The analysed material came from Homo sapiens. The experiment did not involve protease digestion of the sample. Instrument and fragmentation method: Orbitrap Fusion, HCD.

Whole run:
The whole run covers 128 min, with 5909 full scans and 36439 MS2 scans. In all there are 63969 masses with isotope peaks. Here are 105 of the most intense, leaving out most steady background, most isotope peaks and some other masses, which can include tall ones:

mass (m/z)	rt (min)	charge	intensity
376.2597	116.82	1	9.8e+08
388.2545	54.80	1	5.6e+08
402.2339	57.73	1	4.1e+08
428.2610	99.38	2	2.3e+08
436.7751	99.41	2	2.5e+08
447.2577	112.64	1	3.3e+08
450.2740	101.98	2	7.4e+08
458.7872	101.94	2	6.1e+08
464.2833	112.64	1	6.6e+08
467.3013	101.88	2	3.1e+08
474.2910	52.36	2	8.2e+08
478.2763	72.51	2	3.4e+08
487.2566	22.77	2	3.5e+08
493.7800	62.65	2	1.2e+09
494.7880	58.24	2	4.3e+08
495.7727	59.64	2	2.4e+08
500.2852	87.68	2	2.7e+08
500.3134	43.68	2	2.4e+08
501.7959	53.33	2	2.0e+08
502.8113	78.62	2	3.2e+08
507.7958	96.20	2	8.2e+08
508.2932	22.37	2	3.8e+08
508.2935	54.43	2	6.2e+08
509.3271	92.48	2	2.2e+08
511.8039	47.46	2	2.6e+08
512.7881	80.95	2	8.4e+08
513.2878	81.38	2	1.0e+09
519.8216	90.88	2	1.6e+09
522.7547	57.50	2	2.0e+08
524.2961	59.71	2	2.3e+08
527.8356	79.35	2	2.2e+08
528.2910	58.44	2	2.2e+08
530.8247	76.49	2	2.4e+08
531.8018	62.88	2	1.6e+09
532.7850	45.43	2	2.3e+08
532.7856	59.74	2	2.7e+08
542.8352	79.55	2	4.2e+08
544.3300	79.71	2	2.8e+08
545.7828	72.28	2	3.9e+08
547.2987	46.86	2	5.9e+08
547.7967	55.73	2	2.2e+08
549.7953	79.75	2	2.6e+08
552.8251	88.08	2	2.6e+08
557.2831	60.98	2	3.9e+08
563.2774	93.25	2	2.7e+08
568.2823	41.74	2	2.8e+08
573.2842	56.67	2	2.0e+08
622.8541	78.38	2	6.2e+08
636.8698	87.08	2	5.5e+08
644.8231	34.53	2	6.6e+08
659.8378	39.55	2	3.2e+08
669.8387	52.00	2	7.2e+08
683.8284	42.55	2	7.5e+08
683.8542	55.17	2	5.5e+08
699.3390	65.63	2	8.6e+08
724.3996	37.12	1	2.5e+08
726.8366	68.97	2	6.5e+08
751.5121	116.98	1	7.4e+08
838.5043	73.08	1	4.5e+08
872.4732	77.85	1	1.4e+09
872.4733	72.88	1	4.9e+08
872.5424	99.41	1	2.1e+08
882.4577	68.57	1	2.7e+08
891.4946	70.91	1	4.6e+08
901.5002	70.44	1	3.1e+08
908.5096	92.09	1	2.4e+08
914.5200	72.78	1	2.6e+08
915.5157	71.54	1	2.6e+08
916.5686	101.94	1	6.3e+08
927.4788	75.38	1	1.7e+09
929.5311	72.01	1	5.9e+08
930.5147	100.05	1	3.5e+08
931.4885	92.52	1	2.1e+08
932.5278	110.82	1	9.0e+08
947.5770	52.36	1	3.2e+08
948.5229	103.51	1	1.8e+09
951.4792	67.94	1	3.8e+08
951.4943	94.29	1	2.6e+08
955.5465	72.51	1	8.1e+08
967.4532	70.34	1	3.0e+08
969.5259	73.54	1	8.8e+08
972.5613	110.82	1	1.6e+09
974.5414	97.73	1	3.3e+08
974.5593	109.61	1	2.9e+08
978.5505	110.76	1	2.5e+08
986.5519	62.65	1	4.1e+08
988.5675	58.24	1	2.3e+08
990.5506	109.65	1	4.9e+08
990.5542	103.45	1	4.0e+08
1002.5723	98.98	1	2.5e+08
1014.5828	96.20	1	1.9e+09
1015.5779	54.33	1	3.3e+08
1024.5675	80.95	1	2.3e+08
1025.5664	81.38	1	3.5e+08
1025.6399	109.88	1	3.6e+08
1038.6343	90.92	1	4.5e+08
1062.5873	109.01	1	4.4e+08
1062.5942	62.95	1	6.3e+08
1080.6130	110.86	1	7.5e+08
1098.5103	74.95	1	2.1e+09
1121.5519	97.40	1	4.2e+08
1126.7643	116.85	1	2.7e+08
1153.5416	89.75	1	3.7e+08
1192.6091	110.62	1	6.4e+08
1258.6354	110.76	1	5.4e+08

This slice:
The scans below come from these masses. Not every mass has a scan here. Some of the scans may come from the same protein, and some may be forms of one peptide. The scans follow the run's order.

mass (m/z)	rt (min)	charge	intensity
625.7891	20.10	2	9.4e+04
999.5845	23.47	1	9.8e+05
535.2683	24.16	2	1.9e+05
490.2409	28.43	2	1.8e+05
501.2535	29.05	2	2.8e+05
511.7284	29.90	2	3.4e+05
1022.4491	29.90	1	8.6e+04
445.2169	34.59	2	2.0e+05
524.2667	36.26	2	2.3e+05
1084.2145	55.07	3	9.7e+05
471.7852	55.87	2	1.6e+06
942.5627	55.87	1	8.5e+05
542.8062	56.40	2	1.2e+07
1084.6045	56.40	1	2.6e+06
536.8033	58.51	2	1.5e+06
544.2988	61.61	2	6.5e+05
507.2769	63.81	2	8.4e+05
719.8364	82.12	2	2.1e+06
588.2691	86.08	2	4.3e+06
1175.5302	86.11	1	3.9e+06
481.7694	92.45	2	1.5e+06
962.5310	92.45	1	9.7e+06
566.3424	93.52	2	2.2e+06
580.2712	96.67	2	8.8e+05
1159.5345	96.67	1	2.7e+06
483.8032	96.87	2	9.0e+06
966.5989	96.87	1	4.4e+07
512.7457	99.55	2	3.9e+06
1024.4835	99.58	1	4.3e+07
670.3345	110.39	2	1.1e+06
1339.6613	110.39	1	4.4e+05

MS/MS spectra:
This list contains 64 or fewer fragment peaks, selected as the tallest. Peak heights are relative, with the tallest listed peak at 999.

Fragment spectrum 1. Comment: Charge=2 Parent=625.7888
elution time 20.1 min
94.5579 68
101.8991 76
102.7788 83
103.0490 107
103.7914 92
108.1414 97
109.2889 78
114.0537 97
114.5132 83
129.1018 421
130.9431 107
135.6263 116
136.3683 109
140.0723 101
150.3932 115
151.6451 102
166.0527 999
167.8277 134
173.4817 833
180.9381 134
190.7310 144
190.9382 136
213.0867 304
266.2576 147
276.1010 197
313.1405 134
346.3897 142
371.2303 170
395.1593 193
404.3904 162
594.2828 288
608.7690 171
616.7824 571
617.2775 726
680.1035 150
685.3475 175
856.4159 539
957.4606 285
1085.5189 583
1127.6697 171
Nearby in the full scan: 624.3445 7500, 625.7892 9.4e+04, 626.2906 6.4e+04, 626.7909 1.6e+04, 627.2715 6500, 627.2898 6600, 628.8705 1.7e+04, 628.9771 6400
Call: KLEEANGNTQM(ox), very strong, 99%
Source protein: Pre-mRNA-processing factor 6 (PRPF6, O94906)
Explained peaks: 166.05 [y1], 276.10 [y2-H2O], 371.23 [b3], 395.16 [y3], 616.78 [precursor-H2O²⁺], 617.28 [precursor-NH3²⁺], 685.35 [b6], 856.42 [b8], 957.46 [b9], 1085.52 [b10]

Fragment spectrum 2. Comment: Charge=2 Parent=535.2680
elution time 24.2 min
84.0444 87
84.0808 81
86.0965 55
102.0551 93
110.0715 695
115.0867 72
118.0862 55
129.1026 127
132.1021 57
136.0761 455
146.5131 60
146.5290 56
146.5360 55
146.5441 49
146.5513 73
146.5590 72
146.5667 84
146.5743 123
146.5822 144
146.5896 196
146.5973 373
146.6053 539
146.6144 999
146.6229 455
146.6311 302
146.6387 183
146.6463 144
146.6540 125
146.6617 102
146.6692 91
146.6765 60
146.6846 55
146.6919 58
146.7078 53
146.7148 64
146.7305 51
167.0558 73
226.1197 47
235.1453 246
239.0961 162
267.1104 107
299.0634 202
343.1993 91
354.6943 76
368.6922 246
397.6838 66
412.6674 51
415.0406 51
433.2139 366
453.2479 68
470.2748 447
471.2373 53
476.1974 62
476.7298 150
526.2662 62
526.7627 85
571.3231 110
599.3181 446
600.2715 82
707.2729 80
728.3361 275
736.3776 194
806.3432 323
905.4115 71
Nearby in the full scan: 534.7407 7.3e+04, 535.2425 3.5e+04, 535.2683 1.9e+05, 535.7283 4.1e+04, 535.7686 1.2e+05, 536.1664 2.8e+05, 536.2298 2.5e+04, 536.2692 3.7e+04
Call: RVVDEHESV, moderate, 80%; else anything else, very weak, 20%
Source protein: Ubiquitin carboxyl-terminal hydrolase 32 (USP32, Q8NFA0), if the peptide is right
Explained peaks: 84.04 [imm(E-H2O)], 102.06 [imm(E)], 110.07 [imm(H)], 118.09 [y1], 368.69 [b6²⁺], 433.21 [b7²⁺], 453.25 [b4-NH3], 470.27 [b4], 476.73 [b8²⁺], 526.27 [precursor-H2O²⁺], 571.32 [a5], 599.32 [b5], 600.27 [y5], 736.38 [b6]

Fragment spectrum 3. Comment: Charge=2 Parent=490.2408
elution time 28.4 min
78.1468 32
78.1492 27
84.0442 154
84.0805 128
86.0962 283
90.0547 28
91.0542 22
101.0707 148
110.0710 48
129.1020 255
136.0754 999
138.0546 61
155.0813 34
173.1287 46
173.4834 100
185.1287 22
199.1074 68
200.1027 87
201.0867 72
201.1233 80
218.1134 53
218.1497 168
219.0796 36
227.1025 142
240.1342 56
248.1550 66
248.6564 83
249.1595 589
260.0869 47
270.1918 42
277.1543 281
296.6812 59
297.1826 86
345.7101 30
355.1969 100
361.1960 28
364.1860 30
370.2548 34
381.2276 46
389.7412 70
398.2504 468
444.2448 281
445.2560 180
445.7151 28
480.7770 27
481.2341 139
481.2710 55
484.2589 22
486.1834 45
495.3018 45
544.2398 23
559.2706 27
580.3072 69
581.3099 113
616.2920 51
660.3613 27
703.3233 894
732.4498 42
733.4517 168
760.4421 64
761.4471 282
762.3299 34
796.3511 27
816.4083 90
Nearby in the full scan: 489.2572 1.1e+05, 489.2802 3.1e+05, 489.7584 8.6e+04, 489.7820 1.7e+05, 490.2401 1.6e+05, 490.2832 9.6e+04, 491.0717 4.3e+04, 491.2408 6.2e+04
Call: YLSGDPEKA, very strong, 99%
Source protein: Rho GTPase-activating protein 32 (ARHGAP32, A7KAX9)
Explained peaks: 84.04 [imm(E-H2O)], 84.08 [imm(K-NH3)], 86.10 [imm(L/I)], 90.05 [y1], 136.08 [imm(Y)], 199.11 [internal PE-CO], 201.12 [y2-NH3], 218.15 [y2], 227.10 [internal PE], 249.16 [a2], 260.09 [internal SGD], 277.15 [b2], 355.20 [internal PEK], 364.19 [b3], 444.24 [y4], 445.72 [b8²⁺], 481.23 [precursor-H2O²⁺], 559.27 [y5], 616.29 [y6], 703.32 [y7], 762.33 [b7], 816.41 [y8]
Further peaks fit a co-eluting peptide: RLQPPPAQA/2 at m/z 489.28, with 218.11 [y2], 270.19 [b2], 398.25 [b3], 495.30 [b4], 580.31 [y6], 760.44 [b7]

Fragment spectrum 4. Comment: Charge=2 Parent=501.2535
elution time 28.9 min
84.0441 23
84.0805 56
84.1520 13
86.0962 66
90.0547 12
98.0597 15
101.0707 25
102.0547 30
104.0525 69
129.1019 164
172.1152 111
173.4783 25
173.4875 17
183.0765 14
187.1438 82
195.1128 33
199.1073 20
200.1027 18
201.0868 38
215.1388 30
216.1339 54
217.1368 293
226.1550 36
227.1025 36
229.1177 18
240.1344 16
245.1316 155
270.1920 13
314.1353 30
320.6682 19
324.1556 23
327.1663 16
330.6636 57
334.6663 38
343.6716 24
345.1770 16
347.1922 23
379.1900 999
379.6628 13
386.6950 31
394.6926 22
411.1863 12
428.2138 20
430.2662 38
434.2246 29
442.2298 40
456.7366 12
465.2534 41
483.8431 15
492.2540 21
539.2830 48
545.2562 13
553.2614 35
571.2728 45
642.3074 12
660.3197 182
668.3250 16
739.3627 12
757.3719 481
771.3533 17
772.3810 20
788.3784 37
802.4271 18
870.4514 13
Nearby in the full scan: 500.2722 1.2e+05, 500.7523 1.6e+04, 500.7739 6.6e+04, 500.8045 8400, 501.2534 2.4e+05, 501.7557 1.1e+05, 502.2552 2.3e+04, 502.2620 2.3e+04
Call: not identified

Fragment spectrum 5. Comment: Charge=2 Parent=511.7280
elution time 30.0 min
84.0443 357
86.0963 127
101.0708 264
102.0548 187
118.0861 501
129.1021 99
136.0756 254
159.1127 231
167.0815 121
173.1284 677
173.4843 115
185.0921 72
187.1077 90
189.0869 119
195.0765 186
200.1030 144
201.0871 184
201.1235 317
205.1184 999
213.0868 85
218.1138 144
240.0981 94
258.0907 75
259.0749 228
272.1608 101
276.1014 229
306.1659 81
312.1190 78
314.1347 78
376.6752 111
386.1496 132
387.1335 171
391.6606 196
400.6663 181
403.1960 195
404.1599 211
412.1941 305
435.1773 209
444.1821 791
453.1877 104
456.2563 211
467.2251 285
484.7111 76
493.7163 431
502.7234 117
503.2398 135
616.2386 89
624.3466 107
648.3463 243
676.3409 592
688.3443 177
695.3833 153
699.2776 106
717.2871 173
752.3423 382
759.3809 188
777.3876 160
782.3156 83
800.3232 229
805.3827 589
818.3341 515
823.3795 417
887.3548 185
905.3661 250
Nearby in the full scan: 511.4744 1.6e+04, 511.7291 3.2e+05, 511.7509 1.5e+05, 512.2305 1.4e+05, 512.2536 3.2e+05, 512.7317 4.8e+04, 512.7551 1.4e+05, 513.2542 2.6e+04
Call: QM(ox)QPDTTSV, very strong, 99%
Source protein: Dual specificity protein kinase TTK (TTK, P33981)
Explained peaks: 84.04 [imm(Q-NH3)], 101.07 [a1], 118.09 [y1], 187.11 [y2-H2O], 205.12 [y2], 258.09 [b2-H2O], 259.07 [b2-NH3], 276.10 [b2], 306.17 [y3], 314.13 [internal PDT], 386.15 [b3-H2O], 387.13 [b3-NH3], 404.16 [b3], 502.72 [precursor-H2O²⁺], 616.24 [b5], 699.28 [b6-H2O], 717.29 [b6], 800.32 [b7-H2O], 818.33 [b7], 887.35 [b8-H2O], 905.37 [b8]

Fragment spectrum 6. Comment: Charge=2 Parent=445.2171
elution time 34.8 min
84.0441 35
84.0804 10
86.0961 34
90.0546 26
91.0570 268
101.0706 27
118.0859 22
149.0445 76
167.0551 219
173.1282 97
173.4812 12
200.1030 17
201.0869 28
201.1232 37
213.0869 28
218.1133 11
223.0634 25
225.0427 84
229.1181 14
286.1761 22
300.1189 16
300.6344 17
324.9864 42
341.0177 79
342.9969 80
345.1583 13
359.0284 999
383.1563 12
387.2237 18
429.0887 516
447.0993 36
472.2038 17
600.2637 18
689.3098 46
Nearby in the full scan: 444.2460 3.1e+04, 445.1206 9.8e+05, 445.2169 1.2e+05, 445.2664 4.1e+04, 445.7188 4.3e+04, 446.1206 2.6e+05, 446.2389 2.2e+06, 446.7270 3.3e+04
Call: DQTTGTPAV, very weak, 35%; else GTDTQTPAV, very weak, 25%; else TVNDELQA, very weak, 5%; else anything else, very weak, 35%
Explained peaks (best match): 84.04 [imm(Q-NH3)], 101.07 [imm(Q)], 118.09 [y1], 286.18 [y3], 387.22 [y4]

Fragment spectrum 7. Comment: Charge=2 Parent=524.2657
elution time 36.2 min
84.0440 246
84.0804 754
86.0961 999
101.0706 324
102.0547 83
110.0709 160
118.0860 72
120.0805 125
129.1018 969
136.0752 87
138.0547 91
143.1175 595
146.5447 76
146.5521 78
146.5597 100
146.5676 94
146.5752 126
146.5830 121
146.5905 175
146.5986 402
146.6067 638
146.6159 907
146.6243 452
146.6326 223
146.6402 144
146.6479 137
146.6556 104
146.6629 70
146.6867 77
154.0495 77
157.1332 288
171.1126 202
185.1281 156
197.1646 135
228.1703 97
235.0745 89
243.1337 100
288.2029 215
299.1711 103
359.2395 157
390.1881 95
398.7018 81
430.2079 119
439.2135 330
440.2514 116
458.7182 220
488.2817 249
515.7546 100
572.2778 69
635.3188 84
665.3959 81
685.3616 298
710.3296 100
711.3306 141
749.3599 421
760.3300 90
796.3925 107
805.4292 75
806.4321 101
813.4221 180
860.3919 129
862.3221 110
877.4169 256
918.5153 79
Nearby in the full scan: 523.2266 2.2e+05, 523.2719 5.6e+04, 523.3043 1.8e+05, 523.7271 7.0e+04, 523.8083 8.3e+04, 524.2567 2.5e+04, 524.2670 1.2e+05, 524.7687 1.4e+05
Call: GLQNM(ox)EARL, very strong, 99%
Source protein: Stress-induced-phosphoprotein 1 (STIP1, P31948)
Explained peaks: 84.04 [imm(E-H2O)], 86.10 [imm(L/I)], 101.07 [imm(Q)], 102.05 [imm(E)], 143.12 [a2], 171.11 [b2], 288.20 [y2], 299.17 [b3], 359.24 [y3], 430.21 [y7-H2O²⁺], 439.21 [y7²⁺], 458.72 [b8²⁺], 488.28 [y4], 515.75 [precursor-NH3²⁺], 635.32 [y5], 685.36 [y6-CH4SO], 749.36 [y6], 760.33 [b7], 813.42 [y7-CH4SO], 860.39 [y7-NH3], 877.42 [y7]

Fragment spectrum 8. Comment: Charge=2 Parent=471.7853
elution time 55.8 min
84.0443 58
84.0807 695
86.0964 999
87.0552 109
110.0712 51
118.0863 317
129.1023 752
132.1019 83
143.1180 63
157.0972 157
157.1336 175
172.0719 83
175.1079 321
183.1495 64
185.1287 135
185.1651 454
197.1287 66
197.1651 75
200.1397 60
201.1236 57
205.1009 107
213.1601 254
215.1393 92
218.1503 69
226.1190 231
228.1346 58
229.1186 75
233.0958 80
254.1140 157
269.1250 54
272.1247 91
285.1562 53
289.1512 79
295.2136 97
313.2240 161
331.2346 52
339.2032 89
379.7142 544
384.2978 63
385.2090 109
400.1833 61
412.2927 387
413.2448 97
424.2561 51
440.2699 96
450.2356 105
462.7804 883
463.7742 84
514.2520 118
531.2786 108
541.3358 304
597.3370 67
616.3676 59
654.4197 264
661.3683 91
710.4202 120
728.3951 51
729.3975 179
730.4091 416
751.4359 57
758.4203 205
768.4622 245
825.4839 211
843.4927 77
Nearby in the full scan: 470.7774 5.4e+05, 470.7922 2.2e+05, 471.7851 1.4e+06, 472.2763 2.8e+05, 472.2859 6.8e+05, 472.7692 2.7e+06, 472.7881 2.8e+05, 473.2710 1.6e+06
Call: KALVELNGV, very strong, 99%
Source protein: General transcription factor II-I repeat domain-containing protein 1 (GTF2IRD1, Q9UHL9)
Explained peaks: 84.04 [imm(E-H2O)], 84.08 [imm(K-NH3)], 86.10 [imm(L/I)], 87.06 [imm(N)], 118.09 [y1], 157.10 [y2-H2O], 157.13 [internal AL-CO], 172.07 [internal NG], 175.11 [y2], 185.13 [internal AL], 185.17 [internal LV-CO], 200.14 [b2], 201.12 [internal VE-CO], 213.16 [internal LV], 228.13 [internal LN], 229.12 [internal VE], 272.12 [y3-NH3], 285.16 [internal LNG], 289.15 [y3], 295.21 [b3-H2O], 313.22 [b3], 384.30 [a4], 385.21 [y4-NH3], 412.29 [b4], 413.24 [b8²⁺], 462.78 [precursor-H2O²⁺], 514.25 [y5-NH3], 531.28 [y5], 541.34 [b5], 654.42 [b6], 751.44 [b7-NH3], 768.46 [b7], 825.48 [b8]

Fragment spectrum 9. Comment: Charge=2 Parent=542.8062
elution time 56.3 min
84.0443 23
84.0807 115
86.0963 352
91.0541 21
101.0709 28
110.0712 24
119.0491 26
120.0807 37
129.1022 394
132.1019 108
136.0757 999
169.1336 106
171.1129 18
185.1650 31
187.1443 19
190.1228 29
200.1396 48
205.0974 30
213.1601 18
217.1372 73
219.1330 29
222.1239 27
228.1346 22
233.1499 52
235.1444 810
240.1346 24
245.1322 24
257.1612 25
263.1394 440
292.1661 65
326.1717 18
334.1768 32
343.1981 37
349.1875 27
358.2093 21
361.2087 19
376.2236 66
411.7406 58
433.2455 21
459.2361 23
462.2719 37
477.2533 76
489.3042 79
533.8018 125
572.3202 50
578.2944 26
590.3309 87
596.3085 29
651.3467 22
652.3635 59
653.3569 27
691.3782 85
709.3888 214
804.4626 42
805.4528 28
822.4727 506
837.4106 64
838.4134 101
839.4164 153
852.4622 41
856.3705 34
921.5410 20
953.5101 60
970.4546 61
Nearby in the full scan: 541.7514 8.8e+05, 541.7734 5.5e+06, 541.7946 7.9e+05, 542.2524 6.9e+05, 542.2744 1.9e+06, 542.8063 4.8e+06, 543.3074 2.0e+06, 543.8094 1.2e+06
Call: YVLGYKQTL, very strong, 99%
Source protein: Large ribosomal subunit protein eL30 (RPL30, P62888)
Explained peaks: 84.04 [imm(Q-NH3)], 84.08 [imm(K-NH3)], 86.10 [imm(L/I)], 101.07 [imm(Q)], 132.10 [y1], 136.08 [imm(Y)], 171.11 [internal LG], 185.17 [internal VL-CO], 213.16 [internal VL], 233.15 [y2], 235.14 [a2], 245.13 [b2-H2O], 257.16 [internal KQ], 263.14 [b2], 292.17 [internal YK], 334.18 [internal LGY], 343.20 [y3-H2O], 349.19 [internal GYK], 358.21 [b3-H2O], 361.21 [y3], 376.22 [b3], 411.74 [y7²⁺], 433.25 [b4], 462.27 [internal LGYK], 489.30 [y4], 533.80 [precursor-H2O²⁺], 578.29 [b5-H2O], 596.31 [b5], 652.36 [y5], 691.38 [y6-H2O], 709.39 [y6], 804.46 [y7-H2O], 805.45 [y7-NH3], 822.47 [y7], 852.46 [b7], 921.54 [y8], 953.51 [b8]

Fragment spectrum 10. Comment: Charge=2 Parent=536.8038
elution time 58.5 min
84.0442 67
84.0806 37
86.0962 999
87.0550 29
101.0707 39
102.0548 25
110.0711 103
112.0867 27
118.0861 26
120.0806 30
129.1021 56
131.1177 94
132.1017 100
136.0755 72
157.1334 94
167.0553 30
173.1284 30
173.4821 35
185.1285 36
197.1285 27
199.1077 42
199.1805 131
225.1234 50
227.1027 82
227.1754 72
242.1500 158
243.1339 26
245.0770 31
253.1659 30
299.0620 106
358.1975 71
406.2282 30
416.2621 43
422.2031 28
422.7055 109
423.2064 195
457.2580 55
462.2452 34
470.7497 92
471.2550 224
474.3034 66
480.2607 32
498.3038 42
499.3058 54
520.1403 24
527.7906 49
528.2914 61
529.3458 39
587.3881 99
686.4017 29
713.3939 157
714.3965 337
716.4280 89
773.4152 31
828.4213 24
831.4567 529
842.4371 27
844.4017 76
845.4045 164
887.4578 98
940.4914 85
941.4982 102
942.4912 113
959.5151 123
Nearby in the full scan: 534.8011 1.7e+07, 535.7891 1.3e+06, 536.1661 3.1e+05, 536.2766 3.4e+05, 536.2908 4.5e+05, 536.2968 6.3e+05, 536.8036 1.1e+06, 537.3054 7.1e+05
Call: IQDEIRSVI, very strong, 99%
Source protein: Mitotic spindle assembly checkpoint protein MAD2A (MAD2L1, Q13257)
Explained peaks: 84.04 [imm(E-H2O)], 86.10 [imm(L/I)], 101.07 [imm(Q)], 102.05 [imm(E)], 112.09 [imm(R-NH3)], 132.10 [y1], 225.12 [b2-NH3], 242.15 [b2], 243.13 [internal EI], 245.08 [internal DE], 471.26 [b8²⁺], 474.30 [y4], 480.26 [y8²⁺], 528.29 [precursor-NH3²⁺], 587.39 [y5], 716.43 [y6], 831.46 [y7], 842.44 [b7], 941.50 [b8], 942.49 [y8-NH3], 959.52 [y8]

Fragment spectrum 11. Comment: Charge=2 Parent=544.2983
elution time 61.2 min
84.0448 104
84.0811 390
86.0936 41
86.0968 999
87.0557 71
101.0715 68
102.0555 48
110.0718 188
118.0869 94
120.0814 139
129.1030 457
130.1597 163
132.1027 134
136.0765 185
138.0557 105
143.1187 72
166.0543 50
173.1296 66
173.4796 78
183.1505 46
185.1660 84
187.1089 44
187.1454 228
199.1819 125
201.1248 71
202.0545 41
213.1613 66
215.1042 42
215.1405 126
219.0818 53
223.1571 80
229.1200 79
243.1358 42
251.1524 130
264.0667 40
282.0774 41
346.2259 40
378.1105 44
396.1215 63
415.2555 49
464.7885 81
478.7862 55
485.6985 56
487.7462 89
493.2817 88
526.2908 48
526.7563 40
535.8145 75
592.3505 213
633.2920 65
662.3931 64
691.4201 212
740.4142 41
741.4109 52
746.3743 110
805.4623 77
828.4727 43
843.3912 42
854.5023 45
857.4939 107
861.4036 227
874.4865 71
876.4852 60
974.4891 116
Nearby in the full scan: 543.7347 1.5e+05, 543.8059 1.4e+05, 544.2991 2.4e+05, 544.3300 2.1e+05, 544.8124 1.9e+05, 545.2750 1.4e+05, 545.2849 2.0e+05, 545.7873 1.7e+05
Call: unassigned

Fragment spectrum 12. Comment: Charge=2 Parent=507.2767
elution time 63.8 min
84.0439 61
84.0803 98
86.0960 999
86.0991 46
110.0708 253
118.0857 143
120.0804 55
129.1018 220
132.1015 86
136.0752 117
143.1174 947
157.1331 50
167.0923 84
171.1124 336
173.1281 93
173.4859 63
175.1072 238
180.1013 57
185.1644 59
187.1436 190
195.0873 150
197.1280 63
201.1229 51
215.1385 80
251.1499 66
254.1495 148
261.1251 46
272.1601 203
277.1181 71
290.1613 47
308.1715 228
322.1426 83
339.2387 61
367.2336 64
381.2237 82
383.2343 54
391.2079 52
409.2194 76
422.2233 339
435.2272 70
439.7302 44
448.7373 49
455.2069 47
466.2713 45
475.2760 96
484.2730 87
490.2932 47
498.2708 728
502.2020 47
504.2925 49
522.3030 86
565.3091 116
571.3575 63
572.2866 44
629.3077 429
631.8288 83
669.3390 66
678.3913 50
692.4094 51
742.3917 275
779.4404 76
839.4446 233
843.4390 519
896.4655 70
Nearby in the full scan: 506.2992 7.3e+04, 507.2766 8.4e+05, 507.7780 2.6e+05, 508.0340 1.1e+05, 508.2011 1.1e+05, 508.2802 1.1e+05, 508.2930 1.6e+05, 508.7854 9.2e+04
Call: GLTLGHLM(ox)GV, very strong, 99%
Source protein: Phenylalanine--tRNA ligase alpha subunit (FARSA, Q9Y285)
Explained peaks: 86.10 [imm(L/I)], 110.07 [imm(H)], 118.09 [y1], 143.12 [a2], 167.09 [internal GH-CO], 171.11 [b2], 175.11 [y2], 187.14 [internal LT-CO], 195.09 [internal GH], 197.13 [internal LT-H2O], 215.14 [internal LT], 251.15 [internal HL], 254.15 [b3-H2O], 261.13 [internal LM(ox)], 272.16 [b3], 308.17 [internal LGH], 322.14 [y3], 367.23 [b4-H2O], 409.22 [internal TLGH], 422.22 [y8²⁺], 435.23 [y4], 439.73 [b9-H2O²⁺], 448.74 [b9²⁺], 455.21 [internal GHLM(ox)], 475.28 [precursor-CH4SO²⁺], 498.27 [precursor-H2O²⁺], 565.31 [y6-CH4SO], 572.29 [y5], 629.31 [y6], 678.39 [y7-CH4SO], 692.41 [b7], 742.39 [y7], 779.44 [y8-CH4SO], 839.44 [b8], 843.44 [y8], 896.47 [b9]

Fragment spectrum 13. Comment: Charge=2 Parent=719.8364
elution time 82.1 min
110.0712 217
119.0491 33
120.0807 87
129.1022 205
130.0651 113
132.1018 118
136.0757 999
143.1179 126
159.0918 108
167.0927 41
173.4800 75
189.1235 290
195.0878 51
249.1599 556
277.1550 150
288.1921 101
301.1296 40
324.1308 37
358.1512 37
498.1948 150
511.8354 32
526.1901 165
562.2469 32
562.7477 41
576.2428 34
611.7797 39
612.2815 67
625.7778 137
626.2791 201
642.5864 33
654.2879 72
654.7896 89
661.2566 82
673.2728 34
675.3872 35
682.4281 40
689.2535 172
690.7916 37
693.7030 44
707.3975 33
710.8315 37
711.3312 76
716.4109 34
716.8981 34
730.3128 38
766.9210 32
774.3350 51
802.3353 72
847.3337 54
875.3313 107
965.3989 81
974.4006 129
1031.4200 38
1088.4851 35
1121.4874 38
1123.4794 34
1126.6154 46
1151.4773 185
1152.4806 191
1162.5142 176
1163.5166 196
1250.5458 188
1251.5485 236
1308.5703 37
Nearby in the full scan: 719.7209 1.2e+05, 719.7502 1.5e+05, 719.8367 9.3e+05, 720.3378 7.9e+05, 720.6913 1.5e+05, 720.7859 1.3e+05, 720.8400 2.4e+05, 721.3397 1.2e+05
Call: YLSDEGHYWVGL, very strong, 99%
Source protein: 18S rRNA (guanine-N(7))-methyltransferase (BUD23, O43709)
Explained peaks: 110.07 [imm(H)], 132.10 [y1], 136.08 [imm(Y)], 159.09 [imm(W)], 167.09 [internal GH-CO], 189.12 [y2], 195.09 [internal GH], 249.16 [a2], 277.16 [b2], 288.19 [y3], 301.13 [internal HY], 324.13 [internal EGH], 358.15 [internal GHY], 576.24 [b9²⁺], 625.78 [b10²⁺], 626.28 [b10²⁺ M+1], 654.29 [b11²⁺], 654.79 [b11²⁺ M+1], 710.83 [precursor-H2O²⁺], 802.34 [b7], 965.40 [b8], 1123.48 [a9], 1151.48 [b9], 1152.48 [b9 M+1], 1162.51 [y10], 1163.52 [y10 M+1], 1250.55 [b10], 1251.55 [b10 M+1]

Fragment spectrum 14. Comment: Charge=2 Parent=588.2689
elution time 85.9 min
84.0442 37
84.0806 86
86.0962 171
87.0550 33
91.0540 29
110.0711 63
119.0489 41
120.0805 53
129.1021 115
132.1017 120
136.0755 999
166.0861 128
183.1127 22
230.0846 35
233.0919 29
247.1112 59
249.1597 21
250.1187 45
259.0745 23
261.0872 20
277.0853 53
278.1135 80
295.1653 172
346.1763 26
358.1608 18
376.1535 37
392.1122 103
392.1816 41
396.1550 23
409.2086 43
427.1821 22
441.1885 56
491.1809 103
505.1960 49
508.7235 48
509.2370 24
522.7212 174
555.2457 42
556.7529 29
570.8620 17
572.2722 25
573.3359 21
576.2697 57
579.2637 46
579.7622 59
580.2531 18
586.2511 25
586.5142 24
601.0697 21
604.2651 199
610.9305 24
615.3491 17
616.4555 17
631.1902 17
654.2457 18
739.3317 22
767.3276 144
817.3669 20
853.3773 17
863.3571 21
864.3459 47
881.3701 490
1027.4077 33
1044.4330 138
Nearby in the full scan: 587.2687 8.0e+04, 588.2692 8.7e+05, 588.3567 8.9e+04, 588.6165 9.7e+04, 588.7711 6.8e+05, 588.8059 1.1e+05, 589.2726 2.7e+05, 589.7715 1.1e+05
Call: VM(ox)EDLYNYI, very strong, 99%
Source protein: Ribonucleoside-diphosphate reductase large subunit (RRM1, P23921)
Explained peaks: 84.04 [imm(E-H2O)], 86.10 [imm(L/I)], 87.06 [imm(N)], 132.10 [y1], 136.08 [imm(Y)], 183.11 [b2-CH4SO], 247.11 [b2], 250.12 [internal YN-CO], 259.07 [internal M(ox)E-H2O], 277.09 [internal M(ox)E], 278.11 [internal YN], 295.17 [y2], 358.16 [internal EDL], 376.15 [b3], 392.11 [internal M(ox)ED], 392.18 [y3-NH3], 409.21 [y3], 427.18 [b4-CH4SO], 491.18 [b4], 505.20 [internal M(ox)EDL], 555.25 [y4-NH3], 572.27 [y4], 576.27 [a5], 579.26 [precursor-H2O²⁺], 579.76 [precursor-H2O²⁺ M+1], 586.25 [b5-H2O], 604.27 [b5], 739.33 [a6], 767.33 [b6], 853.38 [a7], 863.36 [b7-H2O], 864.35 [b7-NH3], 881.37 [b7], 1027.41 [b8-NH3], 1044.43 [b8]

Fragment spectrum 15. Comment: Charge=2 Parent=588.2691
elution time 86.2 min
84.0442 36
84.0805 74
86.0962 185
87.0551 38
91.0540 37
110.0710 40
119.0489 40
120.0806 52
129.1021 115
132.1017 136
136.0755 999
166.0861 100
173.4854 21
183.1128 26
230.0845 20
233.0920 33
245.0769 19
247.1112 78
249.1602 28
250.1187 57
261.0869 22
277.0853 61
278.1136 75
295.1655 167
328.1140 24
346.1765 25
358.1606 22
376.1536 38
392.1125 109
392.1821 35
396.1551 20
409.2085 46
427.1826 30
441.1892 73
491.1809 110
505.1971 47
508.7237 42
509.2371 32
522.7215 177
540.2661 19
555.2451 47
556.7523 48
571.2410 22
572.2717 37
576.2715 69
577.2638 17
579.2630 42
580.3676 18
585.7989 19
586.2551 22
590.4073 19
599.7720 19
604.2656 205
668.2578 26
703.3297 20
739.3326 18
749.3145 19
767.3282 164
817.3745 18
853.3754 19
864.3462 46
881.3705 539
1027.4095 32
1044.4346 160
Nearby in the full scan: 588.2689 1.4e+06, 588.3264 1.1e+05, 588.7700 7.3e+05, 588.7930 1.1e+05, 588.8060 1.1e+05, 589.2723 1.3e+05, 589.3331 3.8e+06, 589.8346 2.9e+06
Same precursor as scan 14 and at about the same time. Recurring here: scan 14's b5, b6, b7, b8, y1, y2, y3 and y4.
Call: VM(ox)EDLYNYI, very strong, 99%
Source protein: Ribonucleoside-diphosphate reductase large subunit (RRM1, P23921)
Explained peaks: 84.04 [imm(E-H2O)], 86.10 [imm(L/I)], 87.06 [imm(N)], 132.10 [y1], 136.08 [imm(Y)], 183.11 [b2-CH4SO], 245.08 [internal ED], 247.11 [b2], 250.12 [internal YN-CO], 277.09 [internal M(ox)E], 278.11 [internal YN], 295.17 [y2], 358.16 [internal EDL], 376.15 [b3], 392.11 [internal M(ox)ED], 392.18 [y3-NH3], 409.21 [y3], 427.18 [b4-CH4SO], 491.18 [b4], 505.20 [internal M(ox)EDL], 540.27 [b5-CH4SO], 555.25 [y4-NH3], 572.27 [y4], 576.27 [a5], 579.26 [precursor-H2O²⁺], 586.26 [b5-H2O], 604.27 [b5], 703.33 [b6-CH4SO], 739.33 [a6], 749.31 [b6-H2O], 767.33 [b6], 817.37 [b7-CH4SO], 853.38 [a7], 864.35 [b7-NH3], 881.37 [b7], 1027.41 [b8-NH3], 1044.43 [b8]

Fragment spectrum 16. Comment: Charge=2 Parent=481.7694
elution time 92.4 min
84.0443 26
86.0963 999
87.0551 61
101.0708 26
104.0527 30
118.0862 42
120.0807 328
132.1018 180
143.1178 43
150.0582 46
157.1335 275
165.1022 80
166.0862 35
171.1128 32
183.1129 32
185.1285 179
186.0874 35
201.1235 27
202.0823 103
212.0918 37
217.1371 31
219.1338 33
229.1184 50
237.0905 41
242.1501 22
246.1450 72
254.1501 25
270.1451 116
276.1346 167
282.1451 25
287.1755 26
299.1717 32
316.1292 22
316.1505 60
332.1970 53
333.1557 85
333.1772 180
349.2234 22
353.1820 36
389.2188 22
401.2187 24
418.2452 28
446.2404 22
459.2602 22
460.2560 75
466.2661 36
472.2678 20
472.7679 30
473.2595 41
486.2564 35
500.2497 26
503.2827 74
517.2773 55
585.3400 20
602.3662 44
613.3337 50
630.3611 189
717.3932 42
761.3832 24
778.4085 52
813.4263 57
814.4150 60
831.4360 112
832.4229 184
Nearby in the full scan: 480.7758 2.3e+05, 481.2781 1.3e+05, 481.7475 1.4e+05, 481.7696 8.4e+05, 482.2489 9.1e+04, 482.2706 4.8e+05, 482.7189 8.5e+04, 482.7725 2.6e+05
Call: ALFQGLSNI, very strong, 99%
Source protein: Mitochondrial potassium channel ATP-binding subunit (ABCB8, Q9NUT2)
Explained peaks: 84.04 [imm(Q-NH3)], 86.10 [imm(L/I)], 87.06 [imm(N)], 101.07 [imm(Q)], 120.08 [imm(F)], 132.10 [y1], 143.12 [internal GL-CO], 157.13 [a2], 171.11 [internal GL], 183.11 [internal LS-H2O], 185.13 [b2], 186.09 [internal QG], 201.12 [internal LS], 202.08 [internal SN], 229.12 [y2-NH3], 246.15 [y2], 276.13 [internal FQ], 299.17 [internal QGL], 316.15 [y3-NH3], 332.20 [b3], 333.16 [internal FQG], 333.18 [y3], 389.22 [internal LFQ], 446.24 [internal LFQG], 460.26 [b4], 472.77 [precursor-H2O²⁺], 473.26 [precursor-NH3²⁺], 486.26 [y5-NH3], 500.25 [b5-NH3], 503.28 [y5], 517.28 [b5], 602.37 [a6], 613.33 [b6-NH3], 630.36 [b6], 717.39 [b7], 761.38 [y7-NH3], 778.41 [y7], 813.43 [b8-H2O], 814.42 [b8-NH3], 831.44 [b8]

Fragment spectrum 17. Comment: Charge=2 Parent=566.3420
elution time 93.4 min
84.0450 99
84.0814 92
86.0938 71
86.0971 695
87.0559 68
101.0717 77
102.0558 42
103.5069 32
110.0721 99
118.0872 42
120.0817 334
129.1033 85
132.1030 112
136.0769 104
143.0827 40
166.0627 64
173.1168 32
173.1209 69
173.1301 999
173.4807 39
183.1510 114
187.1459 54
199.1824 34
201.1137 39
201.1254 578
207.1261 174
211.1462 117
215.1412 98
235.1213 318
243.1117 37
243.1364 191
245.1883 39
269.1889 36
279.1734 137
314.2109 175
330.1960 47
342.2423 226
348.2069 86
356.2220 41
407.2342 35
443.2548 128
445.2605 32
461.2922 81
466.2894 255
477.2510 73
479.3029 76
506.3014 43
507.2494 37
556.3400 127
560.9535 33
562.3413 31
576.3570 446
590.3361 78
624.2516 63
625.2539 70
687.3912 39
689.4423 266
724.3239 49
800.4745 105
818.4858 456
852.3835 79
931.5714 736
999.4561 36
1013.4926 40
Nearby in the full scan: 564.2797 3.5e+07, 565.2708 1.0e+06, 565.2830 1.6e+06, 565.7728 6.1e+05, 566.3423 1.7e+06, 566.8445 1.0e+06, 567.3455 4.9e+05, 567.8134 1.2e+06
Call: SLLELPHPLL, very strong, 99%
Source protein: Transcription factor E2F2 (E2F2, Q14209)
Explained peaks: 84.05 [imm(E-H2O)], 86.10 [imm(L/I)], 102.06 [imm(E)], 110.07 [imm(H)], 132.10 [y1], 173.13 [a2], 183.15 [internal LP-CO], 201.13 [b2], 207.13 [internal PH-CO], 211.15 [internal LP], 215.14 [internal LE-CO], 235.12 [internal PH], 243.14 [internal LE], 245.19 [y2], 314.21 [b3], 342.24 [y3], 348.21 [internal LPH], 356.22 [internal LLE], 443.25 [b4], 445.26 [internal LPHP], 461.29 [y4-H2O], 466.29 [y8²⁺], 477.25 [internal ELPH], 479.30 [y4], 556.34 [b5], 576.36 [y5], 689.44 [y6], 800.47 [y7-H2O], 818.49 [y7], 931.57 [y8]

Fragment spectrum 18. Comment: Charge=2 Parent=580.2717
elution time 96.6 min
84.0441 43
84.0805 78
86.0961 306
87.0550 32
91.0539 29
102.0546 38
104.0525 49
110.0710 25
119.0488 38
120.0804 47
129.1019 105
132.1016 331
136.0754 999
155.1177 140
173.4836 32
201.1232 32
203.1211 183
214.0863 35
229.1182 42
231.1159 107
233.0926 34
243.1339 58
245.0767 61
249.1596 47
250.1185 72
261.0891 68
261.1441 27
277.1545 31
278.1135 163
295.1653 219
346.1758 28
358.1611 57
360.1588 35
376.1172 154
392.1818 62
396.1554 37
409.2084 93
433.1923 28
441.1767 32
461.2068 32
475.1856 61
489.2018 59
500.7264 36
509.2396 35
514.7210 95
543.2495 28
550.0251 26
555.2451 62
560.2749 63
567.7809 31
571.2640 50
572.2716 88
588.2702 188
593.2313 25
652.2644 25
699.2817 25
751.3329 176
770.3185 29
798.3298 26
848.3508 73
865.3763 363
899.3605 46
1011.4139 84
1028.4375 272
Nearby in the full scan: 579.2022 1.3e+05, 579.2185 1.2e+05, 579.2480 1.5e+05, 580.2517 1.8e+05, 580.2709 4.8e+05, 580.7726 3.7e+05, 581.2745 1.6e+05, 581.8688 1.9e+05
Compared with scan 14, the neutral mass is about 15.99 Da lighter. Shared peaks include that scan's y1, y2, y3 and y4. Shifted by that mass: that scan's b2 to 231.12, b3 to 360.16, b4 to 475.19, b5 to 588.27, b6 to 751.33.
Call: VMEDLYNYI, very strong, 99%
Source protein: Ribonucleoside-diphosphate reductase large subunit (RRM1, P23921)
Explained peaks: 84.04 [imm(E-H2O)], 86.10 [imm(L/I)], 87.06 [imm(N)], 102.05 [imm(E)], 104.05 [imm(M)], 132.10 [y1], 136.08 [imm(Y)], 201.12 [internal DL-CO], 203.12 [a2], 229.12 [internal DL], 231.12 [b2], 245.08 [internal ED], 250.12 [internal YN-CO], 261.09 [internal ME], 277.15 [y2-H2O], 278.11 [internal YN], 295.17 [y2], 358.16 [internal EDL], 360.16 [b3], 376.12 [internal MED], 392.18 [y3-NH3], 409.21 [y3], 441.18 [internal YNY], 475.19 [b4], 489.20 [internal MEDL], 555.25 [y4-NH3], 560.27 [a5], 571.26 [precursor-H2O²⁺], 572.27 [y4], 588.27 [b5], 751.33 [b6], 848.35 [b7-NH3], 865.38 [b7], 1011.41 [b8-NH3], 1028.44 [b8]

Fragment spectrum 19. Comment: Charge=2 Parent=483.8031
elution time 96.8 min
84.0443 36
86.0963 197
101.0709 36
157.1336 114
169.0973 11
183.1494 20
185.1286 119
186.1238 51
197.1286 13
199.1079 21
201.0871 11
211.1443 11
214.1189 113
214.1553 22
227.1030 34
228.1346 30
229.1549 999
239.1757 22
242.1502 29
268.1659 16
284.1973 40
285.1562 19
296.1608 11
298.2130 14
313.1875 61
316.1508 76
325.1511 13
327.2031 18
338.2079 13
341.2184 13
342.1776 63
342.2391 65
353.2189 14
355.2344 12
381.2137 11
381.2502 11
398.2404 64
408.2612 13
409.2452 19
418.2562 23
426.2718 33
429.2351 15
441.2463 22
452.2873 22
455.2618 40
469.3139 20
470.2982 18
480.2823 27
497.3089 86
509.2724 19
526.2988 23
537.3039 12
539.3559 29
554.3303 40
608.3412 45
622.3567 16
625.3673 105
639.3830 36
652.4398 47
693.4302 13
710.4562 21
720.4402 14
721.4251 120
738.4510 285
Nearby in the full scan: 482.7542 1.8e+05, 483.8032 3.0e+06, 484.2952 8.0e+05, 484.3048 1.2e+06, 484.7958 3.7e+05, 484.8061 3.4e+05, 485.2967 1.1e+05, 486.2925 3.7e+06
Call: ALVNVQIPL, strong, 90%; else AILQAQLPI, very weak, 10%
Source protein: Mitochondrial potassium channel ATP-binding subunit (ABCB8, Q9NUT2)
Explained peaks (best match): 84.04 [imm(Q-NH3)], 86.10 [imm(L/I)], 101.07 [imm(Q)], 157.13 [a2], 185.13 [b2], 186.12 [internal VN-CO], 211.14 [y2-H2O], 214.12 [internal VN], 228.13 [internal VQ], 229.15 [y2], 284.20 [b3], 313.19 [internal VNV], 327.20 [internal LVN], 341.22 [internal VQI], 342.18 [internal NVQ], 342.24 [y3], 381.21 [b4-NH3], 398.24 [b4], 441.25 [internal VNVQ], 452.29 [y4-H2O], 455.26 [internal NVQI], 469.31 [a5], 470.30 [y4], 480.28 [b5-NH3], 497.31 [b5], 608.34 [b6-NH3], 625.37 [b6], 710.46 [a7], 720.44 [b7-H2O], 721.43 [b7-NH3], 738.45 [b7]
Further peaks fit a co-eluting peptide: QLLAILPEA/2 at m/z 484.30, with 242.15 [b2], 316.15 [y3], 355.23 [b3], 426.27 [b4], 429.24 [y4], 539.36 [b5], 652.44 [b6]

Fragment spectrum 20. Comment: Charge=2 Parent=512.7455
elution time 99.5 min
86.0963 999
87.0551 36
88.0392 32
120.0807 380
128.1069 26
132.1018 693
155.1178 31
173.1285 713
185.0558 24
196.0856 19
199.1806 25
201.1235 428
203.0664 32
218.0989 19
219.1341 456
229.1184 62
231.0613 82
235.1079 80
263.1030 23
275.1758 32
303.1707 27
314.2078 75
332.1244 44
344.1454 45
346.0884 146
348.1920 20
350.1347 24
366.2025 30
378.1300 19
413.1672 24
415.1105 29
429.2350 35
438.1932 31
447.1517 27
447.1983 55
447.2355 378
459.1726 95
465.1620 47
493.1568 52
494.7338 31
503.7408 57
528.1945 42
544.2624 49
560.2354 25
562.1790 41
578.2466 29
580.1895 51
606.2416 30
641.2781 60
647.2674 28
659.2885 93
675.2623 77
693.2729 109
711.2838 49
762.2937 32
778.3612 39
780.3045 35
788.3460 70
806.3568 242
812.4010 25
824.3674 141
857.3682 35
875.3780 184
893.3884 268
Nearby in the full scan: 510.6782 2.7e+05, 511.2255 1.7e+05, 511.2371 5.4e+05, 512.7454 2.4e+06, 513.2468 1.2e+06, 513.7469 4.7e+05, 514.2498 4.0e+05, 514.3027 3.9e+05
Call: SLIDDDFSL, very strong, 99%
Source protein: G-protein coupled receptor-associated sorting protein 2 (GPRASP2, Q96D09)
Explained peaks: 86.10 [imm(L/I)], 88.04 [imm(D)], 120.08 [imm(F)], 132.10 [y1], 173.13 [a2], 201.12 [b2], 203.07 [internal DD-CO], 219.13 [y2], 229.12 [internal ID], 231.06 [internal DD], 235.11 [internal FS], 263.10 [internal DF], 314.21 [b3], 332.12 [internal DFS-H2O], 344.15 [internal IDD], 346.09 [internal DDD], 348.19 [y3-H2O], 350.13 [internal DFS], 366.20 [y3], 378.13 [internal DDF], 429.24 [b4], 459.17 [internal IDDD], 465.16 [internal DDFS], 493.16 [internal DDDF], 503.74 [precursor-H2O²⁺], 544.26 [b5], 578.25 [y5-H2O], 641.28 [b6-H2O], 659.29 [b6], 693.27 [y6-H2O], 711.28 [y6], 778.36 [a7], 788.35 [b7-H2O], 806.36 [b7], 824.37 [y7], 875.38 [b8-H2O], 893.39 [b8]

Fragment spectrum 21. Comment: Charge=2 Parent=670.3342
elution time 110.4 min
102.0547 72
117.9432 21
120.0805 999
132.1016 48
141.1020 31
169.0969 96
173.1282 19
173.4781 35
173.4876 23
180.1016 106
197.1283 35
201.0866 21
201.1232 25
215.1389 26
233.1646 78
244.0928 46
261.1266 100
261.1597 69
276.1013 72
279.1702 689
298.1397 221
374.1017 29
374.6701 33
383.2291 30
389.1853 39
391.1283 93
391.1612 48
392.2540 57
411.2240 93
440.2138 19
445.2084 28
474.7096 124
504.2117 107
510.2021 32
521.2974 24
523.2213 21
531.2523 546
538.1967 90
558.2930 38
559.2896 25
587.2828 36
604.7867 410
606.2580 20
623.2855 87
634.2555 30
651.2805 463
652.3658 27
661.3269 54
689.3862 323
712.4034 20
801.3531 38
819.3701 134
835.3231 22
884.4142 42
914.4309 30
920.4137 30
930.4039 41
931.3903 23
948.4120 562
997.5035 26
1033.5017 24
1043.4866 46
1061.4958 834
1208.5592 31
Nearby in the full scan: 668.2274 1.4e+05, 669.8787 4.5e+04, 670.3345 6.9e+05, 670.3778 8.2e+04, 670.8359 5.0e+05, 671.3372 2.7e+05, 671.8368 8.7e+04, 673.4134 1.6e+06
Call: IM(ox)QDFPAEIFL, very strong, 99%
Source protein: Rotatin (RTTN, Q86VV8)
Explained peaks: 102.05 [imm(E)], 120.08 [imm(F)], 132.10 [y1], 141.10 [internal PA-CO], 169.10 [internal PA], 197.13 [b2-CH4SO], 201.09 [internal AE], 244.09 [internal QD], 261.13 [b2], 261.16 [y2-H2O], 276.10 [internal M(ox)Q], 279.17 [y2], 298.14 [internal PAE], 389.19 [b3], 391.13 [internal M(ox)QD], 391.16 [internal QDF], 392.25 [y3], 411.22 [internal PAEI], 440.21 [b4-CH4SO], 445.21 [internal FPAE], 504.21 [b4], 521.30 [y4], 538.20 [internal M(ox)QDF], 558.29 [internal PAEIF], 587.28 [b5-CH4SO], 623.29 [a5], 634.26 [b5-NH3], 651.28 [b5], 661.33 [precursor-H2O²⁺], 689.39 [y6], 801.35 [b7-H2O], 819.37 [b7], 884.41 [b8-CH4SO], 920.41 [a8], 930.40 [b8-H2O], 931.39 [b8-NH3], 948.41 [b8], 997.50 [b9-CH4SO], 1033.50 [a9], 1043.49 [b9-H2O], 1061.50 [b9], 1208.56 [b10]

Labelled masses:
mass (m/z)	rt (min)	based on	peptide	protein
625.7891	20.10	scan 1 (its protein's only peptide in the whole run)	KLEEANGNTQM(ox)	PRPF6 (rests on one peptide)
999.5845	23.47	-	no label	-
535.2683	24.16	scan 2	RVVDEHESV (uncertain)	USP32, if the peptide is right
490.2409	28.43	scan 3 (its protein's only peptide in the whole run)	YLSGDPEKA	ARHGAP32 (rests on one peptide)
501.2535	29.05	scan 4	no label	-
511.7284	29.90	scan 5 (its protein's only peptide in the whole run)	QM(ox)QPDTTSV	TTK (rests on one peptide)
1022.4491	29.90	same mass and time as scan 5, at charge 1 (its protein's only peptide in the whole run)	QM(ox)QPDTTSV	TTK (rests on one peptide)
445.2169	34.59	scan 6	DQTTGTPAV (only a guess)	-
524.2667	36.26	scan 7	GLQNM(ox)EARL	STIP1
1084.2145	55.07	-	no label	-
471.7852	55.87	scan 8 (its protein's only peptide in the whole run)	KALVELNGV	GTF2IRD1 (rests on one peptide)
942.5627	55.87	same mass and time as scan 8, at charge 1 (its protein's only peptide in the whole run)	KALVELNGV	GTF2IRD1 (rests on one peptide)
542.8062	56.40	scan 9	YVLGYKQTL	RPL30
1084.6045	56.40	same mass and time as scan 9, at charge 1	YVLGYKQTL	RPL30
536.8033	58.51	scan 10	IQDEIRSVI	MAD2L1
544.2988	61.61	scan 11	no label	-
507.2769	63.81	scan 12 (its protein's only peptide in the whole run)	GLTLGHLM(ox)GV	FARSA (rests on one peptide)
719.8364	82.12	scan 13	YLSDEGHYWVGL	BUD23
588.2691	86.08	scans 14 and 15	VM(ox)EDLYNYI	RRM1
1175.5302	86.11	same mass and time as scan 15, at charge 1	VM(ox)EDLYNYI	RRM1
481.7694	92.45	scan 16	ALFQGLSNI	ABCB8
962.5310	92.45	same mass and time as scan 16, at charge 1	ALFQGLSNI	ABCB8
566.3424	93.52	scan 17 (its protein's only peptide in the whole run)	SLLELPHPLL	E2F2 (rests on one peptide)
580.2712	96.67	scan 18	VMEDLYNYI	RRM1
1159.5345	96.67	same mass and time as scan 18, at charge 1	VMEDLYNYI	RRM1
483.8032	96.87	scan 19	ALVNVQIPL	ABCB8
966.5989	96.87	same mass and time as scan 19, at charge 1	ALVNVQIPL	ABCB8
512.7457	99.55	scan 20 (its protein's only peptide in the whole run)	SLIDDDFSL	GPRASP2 (rests on one peptide)
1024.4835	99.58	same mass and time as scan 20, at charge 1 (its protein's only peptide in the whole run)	SLIDDDFSL	GPRASP2 (rests on one peptide)
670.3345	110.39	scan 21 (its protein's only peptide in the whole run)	IM(ox)QDFPAEIFL	RTTN (rests on one peptide)
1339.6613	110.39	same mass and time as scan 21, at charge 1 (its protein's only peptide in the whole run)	IM(ox)QDFPAEIFL	RTTN (rests on one peptide)

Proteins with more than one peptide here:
- Scans 16 and 19: 2 peptides of Mitochondrial potassium channel ATP-binding subunit (ABCB8, Q9NUT2). These scans cover residues 159-167 and 376-384 of its 735 residues.